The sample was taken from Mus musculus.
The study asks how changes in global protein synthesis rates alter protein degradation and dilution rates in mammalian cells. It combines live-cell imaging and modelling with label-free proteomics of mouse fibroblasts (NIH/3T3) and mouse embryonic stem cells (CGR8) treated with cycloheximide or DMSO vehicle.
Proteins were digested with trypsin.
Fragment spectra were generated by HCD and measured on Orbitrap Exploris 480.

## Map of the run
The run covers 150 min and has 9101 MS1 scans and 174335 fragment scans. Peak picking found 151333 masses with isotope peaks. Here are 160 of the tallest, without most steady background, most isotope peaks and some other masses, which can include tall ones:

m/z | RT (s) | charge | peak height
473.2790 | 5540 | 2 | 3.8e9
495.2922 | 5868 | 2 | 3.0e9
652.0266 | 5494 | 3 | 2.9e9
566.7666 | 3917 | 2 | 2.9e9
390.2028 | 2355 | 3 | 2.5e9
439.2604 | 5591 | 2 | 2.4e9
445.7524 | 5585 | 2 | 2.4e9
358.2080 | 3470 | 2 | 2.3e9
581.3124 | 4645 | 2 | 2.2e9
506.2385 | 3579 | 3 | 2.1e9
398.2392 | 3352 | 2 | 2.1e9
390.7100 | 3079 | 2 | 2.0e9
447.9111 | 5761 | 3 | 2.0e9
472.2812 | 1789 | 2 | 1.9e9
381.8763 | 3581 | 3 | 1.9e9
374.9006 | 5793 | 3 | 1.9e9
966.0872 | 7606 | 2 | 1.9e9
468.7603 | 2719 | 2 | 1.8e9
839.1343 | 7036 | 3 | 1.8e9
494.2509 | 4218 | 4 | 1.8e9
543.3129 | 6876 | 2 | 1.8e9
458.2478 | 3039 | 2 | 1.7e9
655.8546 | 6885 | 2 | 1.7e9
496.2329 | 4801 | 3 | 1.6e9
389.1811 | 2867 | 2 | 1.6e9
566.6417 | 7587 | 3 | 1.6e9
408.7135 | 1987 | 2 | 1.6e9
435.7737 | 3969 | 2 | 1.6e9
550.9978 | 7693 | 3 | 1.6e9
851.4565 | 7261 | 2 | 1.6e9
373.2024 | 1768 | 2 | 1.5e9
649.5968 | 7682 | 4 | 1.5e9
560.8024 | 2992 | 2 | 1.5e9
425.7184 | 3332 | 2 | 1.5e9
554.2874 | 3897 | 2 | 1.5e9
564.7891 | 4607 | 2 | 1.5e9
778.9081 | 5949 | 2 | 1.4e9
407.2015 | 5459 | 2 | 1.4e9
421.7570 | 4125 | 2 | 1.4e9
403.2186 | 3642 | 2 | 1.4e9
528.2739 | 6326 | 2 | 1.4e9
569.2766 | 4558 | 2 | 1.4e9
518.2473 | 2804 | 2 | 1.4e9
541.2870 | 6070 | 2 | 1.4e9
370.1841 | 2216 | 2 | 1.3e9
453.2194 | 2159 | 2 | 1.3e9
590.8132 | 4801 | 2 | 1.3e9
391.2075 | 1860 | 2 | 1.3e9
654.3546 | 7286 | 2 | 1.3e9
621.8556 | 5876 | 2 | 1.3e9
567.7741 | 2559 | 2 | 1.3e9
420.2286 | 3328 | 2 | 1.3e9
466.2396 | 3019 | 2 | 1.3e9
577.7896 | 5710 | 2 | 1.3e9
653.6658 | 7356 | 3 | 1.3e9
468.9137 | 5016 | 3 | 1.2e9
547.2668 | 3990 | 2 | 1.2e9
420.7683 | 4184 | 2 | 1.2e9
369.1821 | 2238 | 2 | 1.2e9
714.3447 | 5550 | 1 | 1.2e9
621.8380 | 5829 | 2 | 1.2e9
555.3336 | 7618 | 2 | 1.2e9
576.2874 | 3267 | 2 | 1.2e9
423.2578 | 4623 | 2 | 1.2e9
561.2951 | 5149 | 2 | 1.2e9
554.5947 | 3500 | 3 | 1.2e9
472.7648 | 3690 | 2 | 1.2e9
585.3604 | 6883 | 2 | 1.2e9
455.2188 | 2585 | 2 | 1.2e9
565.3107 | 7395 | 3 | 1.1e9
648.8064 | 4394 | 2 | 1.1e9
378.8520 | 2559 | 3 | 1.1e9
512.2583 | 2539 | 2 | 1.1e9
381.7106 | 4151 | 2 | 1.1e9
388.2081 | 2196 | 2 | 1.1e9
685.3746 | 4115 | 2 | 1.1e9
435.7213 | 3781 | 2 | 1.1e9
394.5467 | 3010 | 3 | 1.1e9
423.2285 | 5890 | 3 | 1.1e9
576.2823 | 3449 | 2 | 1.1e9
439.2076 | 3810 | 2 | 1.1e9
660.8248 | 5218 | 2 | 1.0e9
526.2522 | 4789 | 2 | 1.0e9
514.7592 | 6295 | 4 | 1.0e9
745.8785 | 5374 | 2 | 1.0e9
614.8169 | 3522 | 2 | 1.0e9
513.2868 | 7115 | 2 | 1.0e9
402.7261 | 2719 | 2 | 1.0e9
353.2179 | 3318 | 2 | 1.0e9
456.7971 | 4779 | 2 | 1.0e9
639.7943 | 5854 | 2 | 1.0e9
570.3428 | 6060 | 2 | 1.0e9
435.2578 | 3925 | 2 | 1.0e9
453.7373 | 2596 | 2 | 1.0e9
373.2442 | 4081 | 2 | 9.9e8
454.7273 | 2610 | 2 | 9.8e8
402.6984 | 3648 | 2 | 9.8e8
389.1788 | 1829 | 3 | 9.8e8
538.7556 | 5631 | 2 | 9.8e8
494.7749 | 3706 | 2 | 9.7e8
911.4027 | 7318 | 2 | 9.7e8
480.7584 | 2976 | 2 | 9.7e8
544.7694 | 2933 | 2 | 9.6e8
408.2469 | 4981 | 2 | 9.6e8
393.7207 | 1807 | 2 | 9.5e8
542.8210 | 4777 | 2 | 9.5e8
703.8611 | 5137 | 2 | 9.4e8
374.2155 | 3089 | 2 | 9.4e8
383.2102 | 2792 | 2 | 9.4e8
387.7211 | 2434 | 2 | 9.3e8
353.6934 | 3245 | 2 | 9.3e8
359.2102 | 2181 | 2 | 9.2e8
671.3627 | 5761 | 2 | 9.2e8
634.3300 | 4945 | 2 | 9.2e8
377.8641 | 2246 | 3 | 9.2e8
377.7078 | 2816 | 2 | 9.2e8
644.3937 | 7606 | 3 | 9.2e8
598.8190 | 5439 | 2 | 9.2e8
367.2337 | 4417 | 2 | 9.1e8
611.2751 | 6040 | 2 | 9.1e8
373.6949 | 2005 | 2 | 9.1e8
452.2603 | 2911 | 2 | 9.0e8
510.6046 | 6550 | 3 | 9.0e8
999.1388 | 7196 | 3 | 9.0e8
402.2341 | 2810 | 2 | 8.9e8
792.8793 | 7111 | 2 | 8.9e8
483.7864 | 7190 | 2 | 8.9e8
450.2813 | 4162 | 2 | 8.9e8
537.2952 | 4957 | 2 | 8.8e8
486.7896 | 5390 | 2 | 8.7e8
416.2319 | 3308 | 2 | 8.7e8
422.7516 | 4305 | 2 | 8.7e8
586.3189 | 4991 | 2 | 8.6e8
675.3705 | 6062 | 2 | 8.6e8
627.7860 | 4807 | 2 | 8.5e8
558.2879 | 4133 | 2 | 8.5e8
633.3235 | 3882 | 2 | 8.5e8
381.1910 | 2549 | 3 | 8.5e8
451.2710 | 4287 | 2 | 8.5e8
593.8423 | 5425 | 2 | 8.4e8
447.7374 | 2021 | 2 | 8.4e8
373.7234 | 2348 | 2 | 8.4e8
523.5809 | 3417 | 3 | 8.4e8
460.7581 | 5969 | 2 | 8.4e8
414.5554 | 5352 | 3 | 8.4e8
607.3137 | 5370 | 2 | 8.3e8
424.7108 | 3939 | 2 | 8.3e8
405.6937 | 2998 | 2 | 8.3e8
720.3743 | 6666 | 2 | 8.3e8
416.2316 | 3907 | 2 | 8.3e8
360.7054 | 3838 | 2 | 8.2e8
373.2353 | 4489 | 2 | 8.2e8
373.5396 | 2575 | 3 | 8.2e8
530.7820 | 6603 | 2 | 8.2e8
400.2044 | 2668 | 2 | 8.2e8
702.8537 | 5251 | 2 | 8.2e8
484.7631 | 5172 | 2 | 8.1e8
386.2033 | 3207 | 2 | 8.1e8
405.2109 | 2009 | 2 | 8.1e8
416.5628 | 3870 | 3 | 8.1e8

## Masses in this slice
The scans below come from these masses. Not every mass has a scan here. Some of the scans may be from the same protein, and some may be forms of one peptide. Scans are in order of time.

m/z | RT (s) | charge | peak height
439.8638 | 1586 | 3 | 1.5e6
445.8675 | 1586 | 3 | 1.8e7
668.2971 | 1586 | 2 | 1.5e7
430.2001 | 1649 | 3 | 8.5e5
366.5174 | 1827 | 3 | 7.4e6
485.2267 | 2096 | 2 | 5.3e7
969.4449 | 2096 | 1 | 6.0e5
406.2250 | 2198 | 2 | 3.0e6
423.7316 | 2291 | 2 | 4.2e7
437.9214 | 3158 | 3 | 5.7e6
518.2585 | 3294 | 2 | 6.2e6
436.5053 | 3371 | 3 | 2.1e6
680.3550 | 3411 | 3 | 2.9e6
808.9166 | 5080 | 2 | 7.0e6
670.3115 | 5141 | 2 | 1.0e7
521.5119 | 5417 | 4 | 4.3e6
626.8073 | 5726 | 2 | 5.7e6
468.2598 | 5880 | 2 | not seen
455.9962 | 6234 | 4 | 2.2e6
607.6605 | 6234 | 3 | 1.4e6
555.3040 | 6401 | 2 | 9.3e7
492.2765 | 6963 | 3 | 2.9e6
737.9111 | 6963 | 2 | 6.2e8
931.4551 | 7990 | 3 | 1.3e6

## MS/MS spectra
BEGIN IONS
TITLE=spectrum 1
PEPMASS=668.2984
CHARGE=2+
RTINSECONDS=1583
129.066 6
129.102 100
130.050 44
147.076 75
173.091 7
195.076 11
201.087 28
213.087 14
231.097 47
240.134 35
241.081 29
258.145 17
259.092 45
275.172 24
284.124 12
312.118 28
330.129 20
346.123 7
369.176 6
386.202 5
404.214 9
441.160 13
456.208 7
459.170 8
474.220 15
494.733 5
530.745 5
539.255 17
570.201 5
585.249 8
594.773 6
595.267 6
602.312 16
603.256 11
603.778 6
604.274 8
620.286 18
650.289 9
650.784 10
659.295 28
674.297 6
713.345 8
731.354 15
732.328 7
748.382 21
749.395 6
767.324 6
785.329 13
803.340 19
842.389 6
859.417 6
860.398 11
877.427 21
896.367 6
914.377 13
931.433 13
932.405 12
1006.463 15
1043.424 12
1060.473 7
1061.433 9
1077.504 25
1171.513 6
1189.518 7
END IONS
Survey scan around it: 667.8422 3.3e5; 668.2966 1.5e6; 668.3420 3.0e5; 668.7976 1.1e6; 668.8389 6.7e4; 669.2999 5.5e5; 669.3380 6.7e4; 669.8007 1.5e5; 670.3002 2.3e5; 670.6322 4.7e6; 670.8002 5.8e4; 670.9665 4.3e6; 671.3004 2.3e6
Peak identities: y1 +Q (147.076); y2 +K (275.172); y3 +E (404.214); y5 +SE (620.286); y6 +K (748.382); y7 +E (877.427); y8 +E (1006.463); y9 +A (1077.504); y9^2 (539.255); y10^2 +E (603.778); b2 +EE (259.092); b3 +A (330.129); b4 +E (459.170); b7 +EKS (803.340); b9 +EE (1061.433); b10 +K (1189.518); b10^2 (595.267); y1-18 (129.066); y1-17 (130.050); y2-17 (258.145); y3-18 (386.202); y5-17 (603.256); y6-17 (731.354); y7-18 (859.417); y7-17 (860.398); y8-18^2 (494.733); y9-17 (1060.473); y9-17^2 (530.745); y10-18^2 (594.773); b2-18 (241.081); b3-18 (312.118); b4-18 (441.160); b5-18 (570.201); b7-18 (785.329); b8-18 (914.377); b9-18 (1043.424); b10-18 (1171.513); a2 (231.097); prec-18^2 (659.295); EA-28 internal (173.091); EA internal (201.087); SEE internal (346.123); EEKS internal (474.220); y10^2 isotope (604.274)
Possible identities:
#1 EEAEEKSEEKQ, confident, 99%
From: Ran-specific GTPase-activating protein (Ranbp1, P34022)

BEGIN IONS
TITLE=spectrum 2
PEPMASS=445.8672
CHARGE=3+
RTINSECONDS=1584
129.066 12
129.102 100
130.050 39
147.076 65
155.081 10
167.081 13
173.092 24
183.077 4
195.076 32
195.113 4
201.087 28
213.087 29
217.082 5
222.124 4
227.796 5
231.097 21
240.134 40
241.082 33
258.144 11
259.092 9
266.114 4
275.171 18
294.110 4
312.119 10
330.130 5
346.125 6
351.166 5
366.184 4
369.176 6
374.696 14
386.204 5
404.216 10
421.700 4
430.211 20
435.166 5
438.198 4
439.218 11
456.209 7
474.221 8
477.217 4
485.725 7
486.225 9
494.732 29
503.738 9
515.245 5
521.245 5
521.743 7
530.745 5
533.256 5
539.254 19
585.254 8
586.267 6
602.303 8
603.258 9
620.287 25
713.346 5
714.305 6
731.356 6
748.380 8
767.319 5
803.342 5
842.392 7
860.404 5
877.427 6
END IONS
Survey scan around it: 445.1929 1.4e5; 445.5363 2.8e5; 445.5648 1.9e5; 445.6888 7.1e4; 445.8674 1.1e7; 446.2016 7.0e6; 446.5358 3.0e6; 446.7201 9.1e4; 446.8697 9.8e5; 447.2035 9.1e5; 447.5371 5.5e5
The same neutral mass as scan 1, at another charge and at about the same time. Recurring here: scan 1's b7, y1, y2, y3, y5, y6, y7 and y9^2.
Peak identities: y1 +Q (147.076); y2 +K (275.171); y3 +E (404.216); y4 +E (533.256); y5 +S (620.287); y6 +K (748.380); y6^2 (374.696); y7 +E (877.427); y7^2 (439.218); y8^2 +E (503.738); y9^2 +A (539.254); b2 +EE (259.092); b3 +A (330.130); b7 (803.342); y1-18 (129.066); y1-17 (130.050); y2-17 (258.144); y3-18 (386.204); y4-18 (515.245); y5-17 (603.258); y6-17 (731.356); y6-17^2 (366.184); y7-17 (860.404); y7-18^2 (430.211); y8-18^2 (494.732); y9-17^2 (530.745); b2-18 (241.082); b3-18 (312.119); b10-18^2 (586.267); a2 (231.097); EA-28 internal (173.092); EA-18 internal (183.077); EA internal (201.087); SE internal (217.082); SEE internal (346.125); EEKS internal (474.221)
Possible identities:
#1 EEAEEKSEEKQ, confident, 99%
From: Ran-specific GTPase-activating protein (Ranbp1, P34022)

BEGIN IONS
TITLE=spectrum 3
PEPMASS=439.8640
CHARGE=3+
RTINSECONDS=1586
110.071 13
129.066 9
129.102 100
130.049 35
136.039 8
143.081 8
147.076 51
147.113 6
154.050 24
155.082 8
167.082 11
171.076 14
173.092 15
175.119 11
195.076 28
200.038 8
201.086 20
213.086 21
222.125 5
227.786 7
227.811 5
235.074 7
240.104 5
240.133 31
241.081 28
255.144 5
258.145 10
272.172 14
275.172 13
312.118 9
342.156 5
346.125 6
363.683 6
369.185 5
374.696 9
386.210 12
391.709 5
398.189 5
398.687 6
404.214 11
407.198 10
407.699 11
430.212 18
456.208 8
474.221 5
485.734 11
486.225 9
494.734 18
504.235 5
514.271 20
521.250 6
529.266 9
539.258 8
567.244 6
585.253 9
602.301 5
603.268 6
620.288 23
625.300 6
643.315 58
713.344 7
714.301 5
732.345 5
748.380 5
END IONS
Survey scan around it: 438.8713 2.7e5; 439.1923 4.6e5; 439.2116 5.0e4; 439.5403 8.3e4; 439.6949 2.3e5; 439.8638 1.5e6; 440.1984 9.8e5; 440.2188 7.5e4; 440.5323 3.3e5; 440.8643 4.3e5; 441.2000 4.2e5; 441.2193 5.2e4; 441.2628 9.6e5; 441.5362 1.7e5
Peak identities: y1 +Q (147.076); y2 +K (275.172); y3 +E (404.214); y5 +SE (620.288); y6 +K (748.380); y6^2 (374.696); y9^2 +AEE (539.258); b2 +E(-h2o)E (241.081); b3 +A (312.118); y1-18 (129.066); y1-17 (130.049); y2-17 (258.145); y5-17 (603.268); y7-18^2 (430.212); y8-18^2 (494.734); a2 (213.086); SEE internal (346.125); EEKS internal (474.221)
Possible identities:
#1 E(-h2o)EAEEKSEEKQ, tentative, 40%
#2 EEAEE(-h2o)KSEEKQ, tentative, 40%
#3 EEAE(-h2o)EKSEEKQ, doubtful, 5%
Localization is not certain.
From: Ran-specific GTPase-activating protein (Ranbp1, P34022)

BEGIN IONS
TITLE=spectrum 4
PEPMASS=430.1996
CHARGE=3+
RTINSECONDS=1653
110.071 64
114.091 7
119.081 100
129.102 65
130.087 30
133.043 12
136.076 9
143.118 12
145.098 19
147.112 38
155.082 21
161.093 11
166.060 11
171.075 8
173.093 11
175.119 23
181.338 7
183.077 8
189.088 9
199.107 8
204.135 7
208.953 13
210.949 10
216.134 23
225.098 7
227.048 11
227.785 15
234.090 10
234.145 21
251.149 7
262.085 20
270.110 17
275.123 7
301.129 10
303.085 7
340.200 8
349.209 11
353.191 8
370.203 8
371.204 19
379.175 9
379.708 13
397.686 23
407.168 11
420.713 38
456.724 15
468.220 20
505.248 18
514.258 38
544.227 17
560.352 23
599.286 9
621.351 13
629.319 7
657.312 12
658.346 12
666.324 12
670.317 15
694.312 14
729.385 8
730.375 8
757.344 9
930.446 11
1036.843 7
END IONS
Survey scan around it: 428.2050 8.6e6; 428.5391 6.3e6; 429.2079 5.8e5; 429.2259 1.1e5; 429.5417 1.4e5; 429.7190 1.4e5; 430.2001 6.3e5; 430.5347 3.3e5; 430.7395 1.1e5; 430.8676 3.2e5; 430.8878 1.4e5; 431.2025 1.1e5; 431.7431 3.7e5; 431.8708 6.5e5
Peak identities: y1 +K (147.112); y2 +S (234.145); y3 +H (371.204); y5 +HL (621.351); y6^2 +H (379.708); y8 +GD (930.446); y9^2 +P (514.258); b2 +TC(cam) (262.085); y1-18 (129.102); y1-17 (130.087); y2-18 (216.134); y3-18 (353.191); y8-18^2 (456.724); y9-18^2 (505.248); a2 (234.090); PGD internal (270.110); PGDH internal (407.168); PGDHH internal (544.227); PGDHHL internal (657.312); imm(H) (110.071); imm(C(cam)) (133.043)
Possible identities:
#1 TC(cam)PGDHHLHSK, confident, 99%
From: Lipoyl amidotransferase LIPT1, mitochondrial (Lipt1, Q8VCM4)

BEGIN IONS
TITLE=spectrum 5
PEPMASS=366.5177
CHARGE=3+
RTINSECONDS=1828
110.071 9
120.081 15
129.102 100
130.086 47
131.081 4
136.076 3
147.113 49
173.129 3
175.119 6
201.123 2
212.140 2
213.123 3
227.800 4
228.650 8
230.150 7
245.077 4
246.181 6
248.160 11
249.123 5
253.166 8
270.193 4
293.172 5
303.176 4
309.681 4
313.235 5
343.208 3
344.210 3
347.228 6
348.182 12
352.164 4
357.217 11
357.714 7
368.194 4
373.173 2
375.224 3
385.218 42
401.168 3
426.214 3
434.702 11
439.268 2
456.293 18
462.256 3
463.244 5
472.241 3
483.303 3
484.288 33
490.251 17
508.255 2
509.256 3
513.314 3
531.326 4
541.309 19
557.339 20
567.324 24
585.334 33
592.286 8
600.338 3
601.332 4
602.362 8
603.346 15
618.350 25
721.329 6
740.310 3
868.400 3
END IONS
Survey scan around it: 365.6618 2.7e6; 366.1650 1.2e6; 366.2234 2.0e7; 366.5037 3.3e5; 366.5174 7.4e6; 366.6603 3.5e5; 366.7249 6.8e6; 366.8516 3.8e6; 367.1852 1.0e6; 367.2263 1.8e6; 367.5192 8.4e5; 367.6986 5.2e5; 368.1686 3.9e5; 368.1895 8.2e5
Peak identities: y1 +K (147.113); y3 +C(cam)R (463.244); y4 +E (592.286); y5 +E (721.329); y6 +F (868.400); y6^2 (434.702); b2 +TK (230.150); y1-18 (129.102); y1-17 (130.086); y5-18^2 (352.164); b2-18 (212.140); b2-17 (213.123); imm(F) (120.081)
Possible identities:
#1 TKFEEC(cam)RK, confident, 98%
From: Ran-specific GTPase-activating protein (Ranbp1, P34022)

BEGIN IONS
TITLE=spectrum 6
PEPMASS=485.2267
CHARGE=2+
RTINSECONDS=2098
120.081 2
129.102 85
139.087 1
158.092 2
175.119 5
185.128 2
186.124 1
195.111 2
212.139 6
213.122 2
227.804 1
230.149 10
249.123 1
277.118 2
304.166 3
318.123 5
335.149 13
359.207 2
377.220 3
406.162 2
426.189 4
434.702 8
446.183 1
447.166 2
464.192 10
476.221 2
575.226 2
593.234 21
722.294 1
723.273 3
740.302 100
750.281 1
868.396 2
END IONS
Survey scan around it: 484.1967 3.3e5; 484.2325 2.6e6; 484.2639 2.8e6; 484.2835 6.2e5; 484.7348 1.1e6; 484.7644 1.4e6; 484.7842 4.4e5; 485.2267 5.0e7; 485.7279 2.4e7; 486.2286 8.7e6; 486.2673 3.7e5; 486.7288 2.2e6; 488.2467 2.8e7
Compared with scan 5, this peptide measures about 128.09 Da lighter. The peaks in common include that scan's b2. Shifted by that mass: scan 5's y3 to 335.149 (y2 here), y4 to 464.192 (y3 here), y5 to 593.234 (y4 here), y6 to 740.302 (y5 here).
Peak identities: y1 +R (175.119); y2 +C(cam) (335.149); y3 +E (464.192); y4 +E (593.234); y5 +F (740.302); y6 +K (868.396); y6^2 (434.702); b2 +TK (230.149); b3 +F (377.220); y1-17 (158.092); y2-17 (318.123); y3-18 (446.183); y3-17 (447.166); y4-18 (575.226); y5-18 (722.294); y5-17 (723.273); y6-17^2 (426.189); b2-18 (212.139); b2-17 (213.122); b3-18 (359.207); prec-18^2 (476.221); FE-28 internal (249.123); FE internal (277.118); FEE internal (406.162); imm(F) (120.081)
Possible identities:
#1 TKFEEC(cam)R, confident, 99%
From: Ran-specific GTPase-activating protein (Ranbp1, P34022)

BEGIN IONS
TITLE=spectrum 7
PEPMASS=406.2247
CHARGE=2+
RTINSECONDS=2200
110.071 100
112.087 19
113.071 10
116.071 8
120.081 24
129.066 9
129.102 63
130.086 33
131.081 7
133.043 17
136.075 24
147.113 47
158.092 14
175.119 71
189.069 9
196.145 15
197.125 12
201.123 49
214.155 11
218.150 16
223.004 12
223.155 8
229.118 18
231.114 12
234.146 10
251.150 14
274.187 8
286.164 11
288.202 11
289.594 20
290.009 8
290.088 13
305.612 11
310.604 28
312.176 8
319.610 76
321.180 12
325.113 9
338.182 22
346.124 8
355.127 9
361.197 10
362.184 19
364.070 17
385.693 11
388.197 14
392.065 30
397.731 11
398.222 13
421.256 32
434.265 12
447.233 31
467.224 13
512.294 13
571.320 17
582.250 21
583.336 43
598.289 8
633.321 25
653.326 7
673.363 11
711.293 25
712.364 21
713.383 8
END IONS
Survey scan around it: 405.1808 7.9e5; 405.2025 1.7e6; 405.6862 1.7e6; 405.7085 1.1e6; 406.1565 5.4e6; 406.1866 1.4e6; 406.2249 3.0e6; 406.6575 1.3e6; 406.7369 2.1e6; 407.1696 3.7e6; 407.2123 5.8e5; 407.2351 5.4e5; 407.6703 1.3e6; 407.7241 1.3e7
Peak identities: y1 +R (175.119); y2 +H (312.176); y4 +SL (512.294); y5 +A (583.336); y6 +E (712.364); b2 +VE (229.118); y1-17 (158.092); a2 (201.123); SLH internal (338.182); imm(H) (110.071); imm(R-17) (112.087)
Possible identities:
#1 VEASLHR, fairly confident, 95%
From: Protein ecdysoneless homolog (Ecd, Q9CS74)

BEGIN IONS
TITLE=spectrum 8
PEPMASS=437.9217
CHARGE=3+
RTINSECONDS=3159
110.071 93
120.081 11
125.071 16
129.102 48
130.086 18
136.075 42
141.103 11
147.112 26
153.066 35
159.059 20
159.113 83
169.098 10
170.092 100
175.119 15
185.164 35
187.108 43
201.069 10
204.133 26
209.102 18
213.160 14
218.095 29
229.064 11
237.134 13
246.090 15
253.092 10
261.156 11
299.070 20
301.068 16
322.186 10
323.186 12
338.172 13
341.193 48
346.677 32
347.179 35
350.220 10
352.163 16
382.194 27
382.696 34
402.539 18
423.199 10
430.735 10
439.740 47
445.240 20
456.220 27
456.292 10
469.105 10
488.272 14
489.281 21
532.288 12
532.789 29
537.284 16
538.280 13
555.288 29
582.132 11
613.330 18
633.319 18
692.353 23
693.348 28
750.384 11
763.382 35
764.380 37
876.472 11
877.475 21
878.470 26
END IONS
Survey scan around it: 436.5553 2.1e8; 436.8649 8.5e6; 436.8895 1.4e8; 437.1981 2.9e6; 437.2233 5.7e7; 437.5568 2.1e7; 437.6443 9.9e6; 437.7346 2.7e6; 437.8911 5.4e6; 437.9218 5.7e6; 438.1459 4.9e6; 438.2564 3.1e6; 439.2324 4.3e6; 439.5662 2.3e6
Peak identities: y1 +K (147.112); y2 +N (261.156); y4 +PS (445.240); y6 +PA (613.330); y7 +H (750.384); b2 +IV (213.160); b6^2 (350.220); y1-18 (129.102); y1-17 (130.086); a2 (185.164); imm(H) (110.071)
Possible identities:
#1 IVVHLHPAPSNK, confident, 99%
From: Vacuolar protein-sorting-associated protein 36 (Vps36, Q91XD6)

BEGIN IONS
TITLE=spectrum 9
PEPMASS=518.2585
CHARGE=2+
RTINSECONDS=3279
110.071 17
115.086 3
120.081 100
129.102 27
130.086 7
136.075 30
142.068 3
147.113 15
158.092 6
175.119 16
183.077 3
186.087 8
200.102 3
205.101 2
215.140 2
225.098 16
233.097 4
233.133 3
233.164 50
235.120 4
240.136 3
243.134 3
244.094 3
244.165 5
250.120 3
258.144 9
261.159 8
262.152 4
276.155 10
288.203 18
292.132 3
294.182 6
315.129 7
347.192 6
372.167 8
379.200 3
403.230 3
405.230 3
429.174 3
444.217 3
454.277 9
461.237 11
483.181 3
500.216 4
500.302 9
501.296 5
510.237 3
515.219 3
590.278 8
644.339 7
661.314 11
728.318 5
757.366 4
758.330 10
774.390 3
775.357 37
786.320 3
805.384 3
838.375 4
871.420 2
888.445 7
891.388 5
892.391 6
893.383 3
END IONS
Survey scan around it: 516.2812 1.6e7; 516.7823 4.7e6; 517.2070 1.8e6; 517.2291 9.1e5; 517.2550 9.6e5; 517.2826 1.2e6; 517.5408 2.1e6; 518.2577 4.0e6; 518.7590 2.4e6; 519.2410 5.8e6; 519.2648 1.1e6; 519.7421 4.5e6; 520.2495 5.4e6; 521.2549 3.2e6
Peak identities: y1 +K (147.113); y2 +Q(deam) (276.155); y3 +A (347.192); y4 +N (461.237); y5 +E (590.278); y6 +A (661.314); y7 +N (775.357); y8 +L (888.445); b2 +FL (261.159); y1-18 (129.102); y1-17 (130.086); y2-18 (258.144); y7-17 (758.330); y8-17 (871.420); a2 (233.164); NA-28 internal (158.092); NA internal (186.087); EN internal (244.094); NAE internal (315.129); NAEN internal (429.174); imm(F) (120.081)
Possible identities:
#1 FLNAENAQ(deam)K, confident, 99%
From: Ran-specific GTPase-activating protein (Ranbp1, P34022)

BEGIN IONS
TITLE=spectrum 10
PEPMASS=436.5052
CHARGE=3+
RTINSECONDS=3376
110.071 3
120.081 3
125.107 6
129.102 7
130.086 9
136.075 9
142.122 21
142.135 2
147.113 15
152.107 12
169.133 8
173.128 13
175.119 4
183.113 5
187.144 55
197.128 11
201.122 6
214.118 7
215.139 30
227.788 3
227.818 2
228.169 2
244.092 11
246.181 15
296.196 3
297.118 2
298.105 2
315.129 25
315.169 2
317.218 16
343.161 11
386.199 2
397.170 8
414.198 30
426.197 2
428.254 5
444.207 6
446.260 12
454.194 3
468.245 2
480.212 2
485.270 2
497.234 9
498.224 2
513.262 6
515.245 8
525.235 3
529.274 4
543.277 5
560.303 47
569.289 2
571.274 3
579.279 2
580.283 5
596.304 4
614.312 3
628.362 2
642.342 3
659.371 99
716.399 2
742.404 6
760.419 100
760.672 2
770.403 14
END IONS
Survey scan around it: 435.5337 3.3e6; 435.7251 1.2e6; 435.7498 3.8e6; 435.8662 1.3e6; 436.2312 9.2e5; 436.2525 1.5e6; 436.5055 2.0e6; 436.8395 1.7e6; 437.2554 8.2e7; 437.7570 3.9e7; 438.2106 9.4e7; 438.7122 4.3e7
Peak identities: no assignments
Possible identities: unidentified
Part of the spectrum fits: LTVNEAVK/2 at m/z 437.26, with y1 (147.113); b2 (215.139); y2 (246.181); y3 (317.218); y4 (446.260); y5 (560.303); y6 (659.371); y7 (760.419)

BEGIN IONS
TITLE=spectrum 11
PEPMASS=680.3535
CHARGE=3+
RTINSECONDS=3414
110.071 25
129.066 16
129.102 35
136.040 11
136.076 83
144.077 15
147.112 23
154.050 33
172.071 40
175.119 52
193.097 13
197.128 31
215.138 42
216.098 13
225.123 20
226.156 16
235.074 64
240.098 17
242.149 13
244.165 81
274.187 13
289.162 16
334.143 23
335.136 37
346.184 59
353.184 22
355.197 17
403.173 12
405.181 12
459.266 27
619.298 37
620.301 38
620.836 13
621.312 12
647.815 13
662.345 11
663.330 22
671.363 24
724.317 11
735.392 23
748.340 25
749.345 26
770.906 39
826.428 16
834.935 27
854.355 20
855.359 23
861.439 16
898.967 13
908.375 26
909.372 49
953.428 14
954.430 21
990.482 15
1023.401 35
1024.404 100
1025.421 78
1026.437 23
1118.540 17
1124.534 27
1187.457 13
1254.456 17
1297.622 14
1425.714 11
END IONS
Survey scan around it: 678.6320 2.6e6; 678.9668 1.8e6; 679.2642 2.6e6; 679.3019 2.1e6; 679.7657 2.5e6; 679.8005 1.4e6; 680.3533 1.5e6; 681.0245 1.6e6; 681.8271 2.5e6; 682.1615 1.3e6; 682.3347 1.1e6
Peak identities: y1 +K (147.112); y2 +P (244.165); y11^2 (620.836); y12^2 +T (671.363); y13^2 +Q (735.392); y14^2 +A (770.906); y15^2 +Q (834.935); y16^2 +Q (898.967); b12^2 (663.330); y1-18 (129.102); y2-18 (226.156); y3-17 (355.197); y12-18^2 (662.345); y15-17^2 (826.428); b2-18 (225.123); b3-18 (353.184); a2 (215.138)
Possible identities:
#1 ELQQAQTARPDSTQIQPK, confident, 99%
From: PIH1 domain-containing protein 1 (Pih1d1, Q9CQJ2)

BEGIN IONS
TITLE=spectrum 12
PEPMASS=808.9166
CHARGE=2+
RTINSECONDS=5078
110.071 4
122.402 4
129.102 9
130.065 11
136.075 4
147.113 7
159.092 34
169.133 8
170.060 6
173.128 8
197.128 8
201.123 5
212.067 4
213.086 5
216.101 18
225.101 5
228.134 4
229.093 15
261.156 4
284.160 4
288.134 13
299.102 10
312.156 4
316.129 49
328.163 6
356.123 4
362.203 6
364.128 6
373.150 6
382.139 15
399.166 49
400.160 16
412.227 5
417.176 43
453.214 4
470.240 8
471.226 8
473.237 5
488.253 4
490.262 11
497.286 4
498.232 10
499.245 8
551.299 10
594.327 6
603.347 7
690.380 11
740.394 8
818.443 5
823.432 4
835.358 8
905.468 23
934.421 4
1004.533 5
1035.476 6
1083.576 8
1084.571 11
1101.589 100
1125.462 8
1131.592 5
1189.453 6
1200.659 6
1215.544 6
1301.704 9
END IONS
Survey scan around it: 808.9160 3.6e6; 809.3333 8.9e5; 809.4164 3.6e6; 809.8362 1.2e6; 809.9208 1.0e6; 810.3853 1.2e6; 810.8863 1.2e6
Peak identities: y1 +K (147.113); y2 +N (261.156); y3 +T (362.203); y4 +Q (490.262); y5 +L (603.347); y6 +S (690.380); y7 +Q (818.443); y8 +S (905.468); y9 +V (1004.533); y10 +P (1101.589); y10^2 (551.299); y11 +V (1200.659); y12 +T (1301.704); b2 +WE (316.129); b3 +T (417.176); y1-18 (129.102); y4-17 (473.237); y10-18 (1083.576); y10-17 (1084.571); b3-18 (399.166); b4-18 (498.232); a2 (288.134); VP-28 internal (169.133); TV-28 internal (173.128); VP internal (197.128); TV internal (201.123); PVS internal (284.160); imm(W) (159.092)
Possible identities:
#1 WETVPVSQSLQTNK, confident, 99%
From: Vacuolar protein-sorting-associated protein 36 (Vps36, Q91XD6)

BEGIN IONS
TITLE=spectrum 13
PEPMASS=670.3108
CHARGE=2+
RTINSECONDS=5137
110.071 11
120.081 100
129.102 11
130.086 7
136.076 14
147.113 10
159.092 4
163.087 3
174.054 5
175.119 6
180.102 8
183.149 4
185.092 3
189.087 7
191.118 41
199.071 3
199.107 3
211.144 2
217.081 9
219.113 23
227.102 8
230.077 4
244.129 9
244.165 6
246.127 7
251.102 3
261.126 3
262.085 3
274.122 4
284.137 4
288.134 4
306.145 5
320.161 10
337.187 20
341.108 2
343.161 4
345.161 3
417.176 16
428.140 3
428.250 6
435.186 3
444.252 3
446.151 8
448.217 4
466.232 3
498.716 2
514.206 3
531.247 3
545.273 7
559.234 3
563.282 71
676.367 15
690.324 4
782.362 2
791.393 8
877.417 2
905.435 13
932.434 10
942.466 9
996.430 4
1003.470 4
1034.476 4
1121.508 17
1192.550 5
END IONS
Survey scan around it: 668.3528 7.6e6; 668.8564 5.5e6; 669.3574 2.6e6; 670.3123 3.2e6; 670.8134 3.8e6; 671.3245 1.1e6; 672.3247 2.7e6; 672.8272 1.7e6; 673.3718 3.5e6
Peak identities: y1 +K (147.113); y2 +W(kyn) (337.187); y3 +E (466.232); y4 +P (563.282); y5 +L (676.367); y6 +D (791.393); y7 +N (905.435); y8 +E (1034.476); y9 +S (1121.508); y10 +A (1192.550); b2 +FA (219.113); b3 +S (306.145); b4 +E (435.186); y1-18 (129.102); y1-17 (130.086); y2-17 (320.161); y3-18 (448.217); y4-18 (545.273); b3-18 (288.134); b4-18 (417.176); a2 (191.118); LP-28 internal (183.149); SE-28 internal (189.087); SE-18 internal (199.071); PE-28 internal (199.107); LP internal (211.144); SE internal (217.081); PE internal (227.102); ND internal (230.077); NDL internal (343.161); SEND internal (446.151); imm(F) (120.081); imm(W) (159.092)
Possible identities:
#1 FASENDLPEW(kyn)K, fairly confident, 90%
From: Ran-specific GTPase-activating protein (Ranbp1, P34022)

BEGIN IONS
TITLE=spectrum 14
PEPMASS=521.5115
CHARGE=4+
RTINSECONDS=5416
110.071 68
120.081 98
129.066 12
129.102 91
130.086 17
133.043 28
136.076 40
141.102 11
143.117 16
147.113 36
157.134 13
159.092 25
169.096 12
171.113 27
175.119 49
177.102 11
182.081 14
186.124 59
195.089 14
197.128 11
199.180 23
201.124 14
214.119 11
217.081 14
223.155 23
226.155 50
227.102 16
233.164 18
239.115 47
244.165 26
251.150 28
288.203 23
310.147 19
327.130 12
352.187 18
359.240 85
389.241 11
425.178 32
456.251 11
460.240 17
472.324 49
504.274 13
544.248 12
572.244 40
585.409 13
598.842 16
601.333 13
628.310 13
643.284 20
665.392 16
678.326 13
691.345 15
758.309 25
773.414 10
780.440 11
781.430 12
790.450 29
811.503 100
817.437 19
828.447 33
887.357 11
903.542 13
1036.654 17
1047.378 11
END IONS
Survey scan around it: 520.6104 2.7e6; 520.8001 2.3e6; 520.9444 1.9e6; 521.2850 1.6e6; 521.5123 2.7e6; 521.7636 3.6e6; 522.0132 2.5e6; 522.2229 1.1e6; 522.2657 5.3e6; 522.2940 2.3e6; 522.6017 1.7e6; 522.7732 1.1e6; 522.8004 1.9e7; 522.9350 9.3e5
Peak identities: y1 +R (175.119); y2 +I (288.203); y3 +A (359.240); y4 +L (472.324); y5 +L (585.409); y7 +PE (811.503); y9 +PK (1036.654); y10^2 +C(cam) (598.842); b2 +TH (239.115); b3 +A (310.147); b4 +D (425.178); b5 +F (572.244); b6 +A (643.284); b7 +D (758.309); b8 +E (887.357); b9 +C(cam) (1047.378); a5 (544.248); PK internal (226.155); PE internal (227.102); imm(H) (110.071); imm(F) (120.081); imm(C(cam)) (133.043)
Possible identities:
#1 THADFADEC(cam)PKPELLAIR, confident, 99%
From: Ran-specific GTPase-activating protein (Ranbp1, P34022)

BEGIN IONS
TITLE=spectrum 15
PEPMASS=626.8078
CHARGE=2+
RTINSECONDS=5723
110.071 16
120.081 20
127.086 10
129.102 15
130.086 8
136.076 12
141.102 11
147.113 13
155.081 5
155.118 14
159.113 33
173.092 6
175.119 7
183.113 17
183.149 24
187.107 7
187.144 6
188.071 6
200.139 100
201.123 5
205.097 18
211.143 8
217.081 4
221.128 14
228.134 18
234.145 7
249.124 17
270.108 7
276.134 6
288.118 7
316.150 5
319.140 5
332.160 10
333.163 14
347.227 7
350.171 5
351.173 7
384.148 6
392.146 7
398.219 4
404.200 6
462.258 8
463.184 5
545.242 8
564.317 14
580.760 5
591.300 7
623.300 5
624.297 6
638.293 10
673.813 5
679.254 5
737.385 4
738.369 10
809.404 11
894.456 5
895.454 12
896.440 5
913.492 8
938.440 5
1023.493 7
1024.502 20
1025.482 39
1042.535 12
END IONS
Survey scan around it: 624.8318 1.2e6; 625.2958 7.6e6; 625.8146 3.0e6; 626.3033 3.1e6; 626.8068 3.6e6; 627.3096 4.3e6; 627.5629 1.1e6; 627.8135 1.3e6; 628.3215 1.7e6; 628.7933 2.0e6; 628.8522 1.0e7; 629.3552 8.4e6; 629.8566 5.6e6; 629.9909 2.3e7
Peak identities: y1 +K (147.113); y2 +S (234.145); y3 +L (347.227); y4 +D (462.258); y5 +E (591.300); y6 +F (738.369); y7 +A (809.404); y8 +E (938.440); y9 +S (1025.482); b2 +NI (228.134); y1-18 (129.102); y1-17 (130.086); a2 (200.139); SEA-18 internal (270.108); SEA internal (288.118); DLS internal (316.150); FED internal (392.146); AFED internal (463.184); imm(F) (120.081)
Possible identities:
#1 NISEAFEDLSK, confident, 99%
From: Vacuolar protein-sorting-associated protein 36 (Vps36, Q91XD6)

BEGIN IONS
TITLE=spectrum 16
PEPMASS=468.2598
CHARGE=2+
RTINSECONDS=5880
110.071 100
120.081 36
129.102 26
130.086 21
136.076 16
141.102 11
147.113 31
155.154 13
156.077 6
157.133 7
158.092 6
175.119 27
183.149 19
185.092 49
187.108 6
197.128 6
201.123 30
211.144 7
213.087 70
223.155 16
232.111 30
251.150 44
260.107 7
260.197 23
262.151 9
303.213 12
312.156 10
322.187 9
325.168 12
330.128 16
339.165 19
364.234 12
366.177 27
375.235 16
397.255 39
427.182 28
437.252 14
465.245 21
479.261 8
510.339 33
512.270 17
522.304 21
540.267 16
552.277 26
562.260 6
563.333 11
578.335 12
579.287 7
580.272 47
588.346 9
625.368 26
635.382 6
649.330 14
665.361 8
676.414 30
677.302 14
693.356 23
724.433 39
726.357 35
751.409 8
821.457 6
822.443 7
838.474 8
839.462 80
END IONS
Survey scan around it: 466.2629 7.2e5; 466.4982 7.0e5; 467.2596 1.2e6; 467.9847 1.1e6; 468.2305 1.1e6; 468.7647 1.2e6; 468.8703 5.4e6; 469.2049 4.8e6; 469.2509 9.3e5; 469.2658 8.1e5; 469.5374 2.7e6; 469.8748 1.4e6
Peak identities: y1 +R (175.119); y2 +F (322.187); y5 +ALG (563.333); y6 +L (676.414); b2 +C(cam)V (260.107); y1-17 (158.092); a2 (232.111); imm(F) (120.081)
Possible identities:
#1 C(cam)VLALGFR, fairly confident, 90%
From: Ribonuclease P protein subunit p38 (Rpp38, A2AJG0)

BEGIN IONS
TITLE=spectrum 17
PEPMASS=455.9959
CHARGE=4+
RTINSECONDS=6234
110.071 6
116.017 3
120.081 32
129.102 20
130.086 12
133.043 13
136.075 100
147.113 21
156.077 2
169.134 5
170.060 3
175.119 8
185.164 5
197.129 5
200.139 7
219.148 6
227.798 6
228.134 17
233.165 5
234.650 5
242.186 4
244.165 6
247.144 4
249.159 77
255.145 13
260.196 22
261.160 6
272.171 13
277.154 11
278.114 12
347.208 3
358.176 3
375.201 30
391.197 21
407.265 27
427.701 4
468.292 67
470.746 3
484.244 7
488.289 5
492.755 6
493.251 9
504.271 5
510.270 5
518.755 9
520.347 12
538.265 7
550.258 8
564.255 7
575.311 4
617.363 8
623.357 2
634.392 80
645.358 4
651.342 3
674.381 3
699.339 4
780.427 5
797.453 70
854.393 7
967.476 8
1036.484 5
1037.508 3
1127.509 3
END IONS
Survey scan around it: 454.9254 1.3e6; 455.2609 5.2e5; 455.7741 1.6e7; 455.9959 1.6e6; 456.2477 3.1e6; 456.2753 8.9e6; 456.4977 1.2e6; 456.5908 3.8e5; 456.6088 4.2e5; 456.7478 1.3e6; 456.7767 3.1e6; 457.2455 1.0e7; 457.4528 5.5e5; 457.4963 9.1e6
Peak identities: y1 +R (175.119); y2 +P (272.171); y4 +PV (468.292); y4^2 (234.650); b2 +VF (247.144); b7 (854.393); b7^2 (427.701); b8 +L (967.476); b8^2 (484.244); b9 +C(cam) (1127.509); b9^2 (564.255); y2-17 (255.145); a2 (219.148); imm(H) (110.071); imm(F) (120.081); imm(C(cam)) (133.043)
Possible identities:
#1 VFFHHGELC(cam)IIPVPR, confident, 99%
From: Protein ecdysoneless homolog (Ecd, Q9CS74)
Further peaks fit a co-eluting peptide: LYNLFLK/2 at m/z 455.77, with y1 (147.113); y2 (260.196); b2 (277.154); b3 (391.197); y3 (407.265); y4 (520.347); y5 (634.392); y6 (797.453)

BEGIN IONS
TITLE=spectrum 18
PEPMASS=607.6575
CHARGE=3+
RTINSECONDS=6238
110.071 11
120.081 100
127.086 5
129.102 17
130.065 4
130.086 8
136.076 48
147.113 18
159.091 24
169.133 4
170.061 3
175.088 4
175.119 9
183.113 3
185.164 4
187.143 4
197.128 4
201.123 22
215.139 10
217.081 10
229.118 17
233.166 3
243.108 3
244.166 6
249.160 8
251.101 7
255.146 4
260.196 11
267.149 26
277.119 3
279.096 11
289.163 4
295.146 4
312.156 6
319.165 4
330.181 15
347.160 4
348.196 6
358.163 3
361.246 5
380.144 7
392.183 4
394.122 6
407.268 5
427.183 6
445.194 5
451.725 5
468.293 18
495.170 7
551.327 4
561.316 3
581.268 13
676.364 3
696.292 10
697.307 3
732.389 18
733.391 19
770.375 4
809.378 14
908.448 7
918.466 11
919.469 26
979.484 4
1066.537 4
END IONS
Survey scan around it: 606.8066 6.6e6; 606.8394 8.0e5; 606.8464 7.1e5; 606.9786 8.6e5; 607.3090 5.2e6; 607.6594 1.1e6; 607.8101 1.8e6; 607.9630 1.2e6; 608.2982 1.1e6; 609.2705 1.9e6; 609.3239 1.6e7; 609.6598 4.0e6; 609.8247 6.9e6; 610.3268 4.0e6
Peak identities: y1 +R (175.119); y4 +PVP (468.293); y2-17 (255.146); IPVP internal (407.268); imm(H) (110.071); imm(F) (120.081)
Possible identities:
#1 VFFHHGELC(cam)IIPVPR, tentative, 60%
From: Protein ecdysoneless homolog (Ecd, Q9CS74), if the peptide is right

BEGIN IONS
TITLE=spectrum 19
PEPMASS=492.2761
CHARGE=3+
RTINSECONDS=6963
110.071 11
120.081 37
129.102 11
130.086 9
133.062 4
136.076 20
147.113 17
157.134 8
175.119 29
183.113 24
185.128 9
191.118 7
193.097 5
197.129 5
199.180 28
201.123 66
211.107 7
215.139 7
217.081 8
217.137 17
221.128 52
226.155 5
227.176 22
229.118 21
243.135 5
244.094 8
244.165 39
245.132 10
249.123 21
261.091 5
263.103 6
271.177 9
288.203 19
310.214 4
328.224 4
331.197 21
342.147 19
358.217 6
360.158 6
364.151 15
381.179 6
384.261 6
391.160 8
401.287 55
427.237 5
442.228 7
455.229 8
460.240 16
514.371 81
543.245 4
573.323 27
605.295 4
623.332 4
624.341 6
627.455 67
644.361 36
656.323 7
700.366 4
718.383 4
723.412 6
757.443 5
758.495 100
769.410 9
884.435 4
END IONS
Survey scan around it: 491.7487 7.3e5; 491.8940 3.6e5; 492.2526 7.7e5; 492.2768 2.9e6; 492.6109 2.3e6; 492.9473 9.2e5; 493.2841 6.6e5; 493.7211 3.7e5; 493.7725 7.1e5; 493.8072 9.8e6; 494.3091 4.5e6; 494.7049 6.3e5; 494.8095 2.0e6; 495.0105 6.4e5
Peak identities: y1 +K (147.113); y2 +P (244.165); y3 +S (331.197); y4 +E (460.240); y5 +L (573.323); y6 +A (644.361); y7 +L (757.443); b2 +IL (227.176); b3 +T (328.224); b6 +FDQ (718.383); y1-18 (129.102); y1-17 (130.086); y2-18 (226.155); y4-18 (442.228); b3-18 (310.214); b6-18 (700.366); a2 (199.180); TFD internal (364.151); FDQ internal (391.160); imm(F) (120.081)
Possible identities:
#1 ILTFDQLALESPK, confident, 99%
From: Large ribosomal subunit protein eL18 (Rpl18, P35980)

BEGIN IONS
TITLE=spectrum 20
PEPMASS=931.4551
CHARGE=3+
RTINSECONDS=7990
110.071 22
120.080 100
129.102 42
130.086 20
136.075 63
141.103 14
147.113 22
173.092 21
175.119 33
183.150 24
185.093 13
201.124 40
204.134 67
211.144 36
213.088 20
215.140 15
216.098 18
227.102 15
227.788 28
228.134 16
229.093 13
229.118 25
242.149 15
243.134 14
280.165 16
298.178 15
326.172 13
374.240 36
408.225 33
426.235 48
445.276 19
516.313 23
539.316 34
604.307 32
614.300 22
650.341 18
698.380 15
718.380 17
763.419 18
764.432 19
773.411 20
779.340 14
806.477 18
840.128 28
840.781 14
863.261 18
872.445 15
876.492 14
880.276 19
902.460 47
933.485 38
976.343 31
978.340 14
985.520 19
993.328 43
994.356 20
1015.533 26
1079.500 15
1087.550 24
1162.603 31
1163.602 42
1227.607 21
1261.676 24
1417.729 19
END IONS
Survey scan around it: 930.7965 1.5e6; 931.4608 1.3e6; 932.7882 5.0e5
Peak identities: y1 +K (147.113); y2 +G (204.134); y4 +GI (374.240); y5 +A (445.276); y6 +A (516.313); y8 +EQ (773.411); y9 +E (902.460); y10 +I (1015.533); y11 +F (1162.603); y12 +V (1261.676); b2 +NN (229.093); b7 (880.276); y1-18 (129.102); y1-17 (130.086); GIG internal (228.134); AGI internal (242.149); PLS-18 internal (280.165); PLS internal (298.178); PLSQ internal (426.235); PLSQI internal (539.316); imm(F) (120.080); y11 isotope (1163.602)
Possible identities:
#1 NNEC(cam)C(cam)MAIPLSQIVFIEEQAAGIGK, confident, 99%
From: Vacuolar protein-sorting-associated protein 36 (Vps36, Q91XD6)

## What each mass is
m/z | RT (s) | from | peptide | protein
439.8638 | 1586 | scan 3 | E(-h2o)EAEEKSEEKQ (site uncertain) | Ranbp1
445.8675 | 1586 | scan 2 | EEAEEKSEEKQ | Ranbp1
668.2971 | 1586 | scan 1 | EEAEEKSEEKQ | Ranbp1
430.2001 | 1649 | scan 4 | TC(cam)PGDHHLHSK | Lipt1
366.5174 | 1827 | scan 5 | TKFEEC(cam)RK | Ranbp1
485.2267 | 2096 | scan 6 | TKFEEC(cam)R | Ranbp1
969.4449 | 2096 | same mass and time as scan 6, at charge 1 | TKFEEC(cam)R | Ranbp1
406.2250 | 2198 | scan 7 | VEASLHR | Ecd
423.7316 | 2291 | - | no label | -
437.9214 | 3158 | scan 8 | IVVHLHPAPSNK | Vps36
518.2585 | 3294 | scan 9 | FLNAENAQ(deam)K | Ranbp1
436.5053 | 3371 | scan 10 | no label | -
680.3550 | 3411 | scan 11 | ELQQAQTARPDSTQIQPK | Pih1d1
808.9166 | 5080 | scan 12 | WETVPVSQSLQTNK | Vps36
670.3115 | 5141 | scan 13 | FASENDLPEW(kyn)K | Ranbp1
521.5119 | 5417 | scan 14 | THADFADEC(cam)PKPELLAIR | Ranbp1
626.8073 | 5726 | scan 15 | NISEAFEDLSK | Vps36
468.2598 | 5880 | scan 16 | C(cam)VLALGFR | Rpp38
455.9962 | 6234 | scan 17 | VFFHHGELC(cam)IIPVPR | Ecd
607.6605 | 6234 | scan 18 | VFFHHGELC(cam)IIPVPR (uncertain) | Ecd, if the peptide is right
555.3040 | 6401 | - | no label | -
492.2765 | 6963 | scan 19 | ILTFDQLALESPK | Rpl18
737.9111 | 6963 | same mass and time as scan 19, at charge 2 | ILTFDQLALESPK | Rpl18
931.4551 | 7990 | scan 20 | NNEC(cam)C(cam)MAIPLSQIVFIEEQAAGIGK | Vps36

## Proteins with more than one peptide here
- Scans 1, 2, 3, 5, 6, 9, 13 and 14: 6 peptides of Ran-specific GTPase-activating protein (Ranbp1, P34022). These scans cover residues 58-68, 124-150, 153-160 and 193-203 of its 203 residues.
- Scans 7 and 17: 2 peptides of Protein ecdysoneless homolog (Ecd, Q9CS74). These scans cover residues 138-152 and 202-208 of its 641 residues. Scan 18 may belong here too.
- Scans 8, 12, 15 and 20: 4 peptides of Vacuolar protein-sorting-associated protein 36 (Vps36, Q91XD6). These scans cover residues 54-78, 82-93, 131-144 and 173-183 of its 386 residues.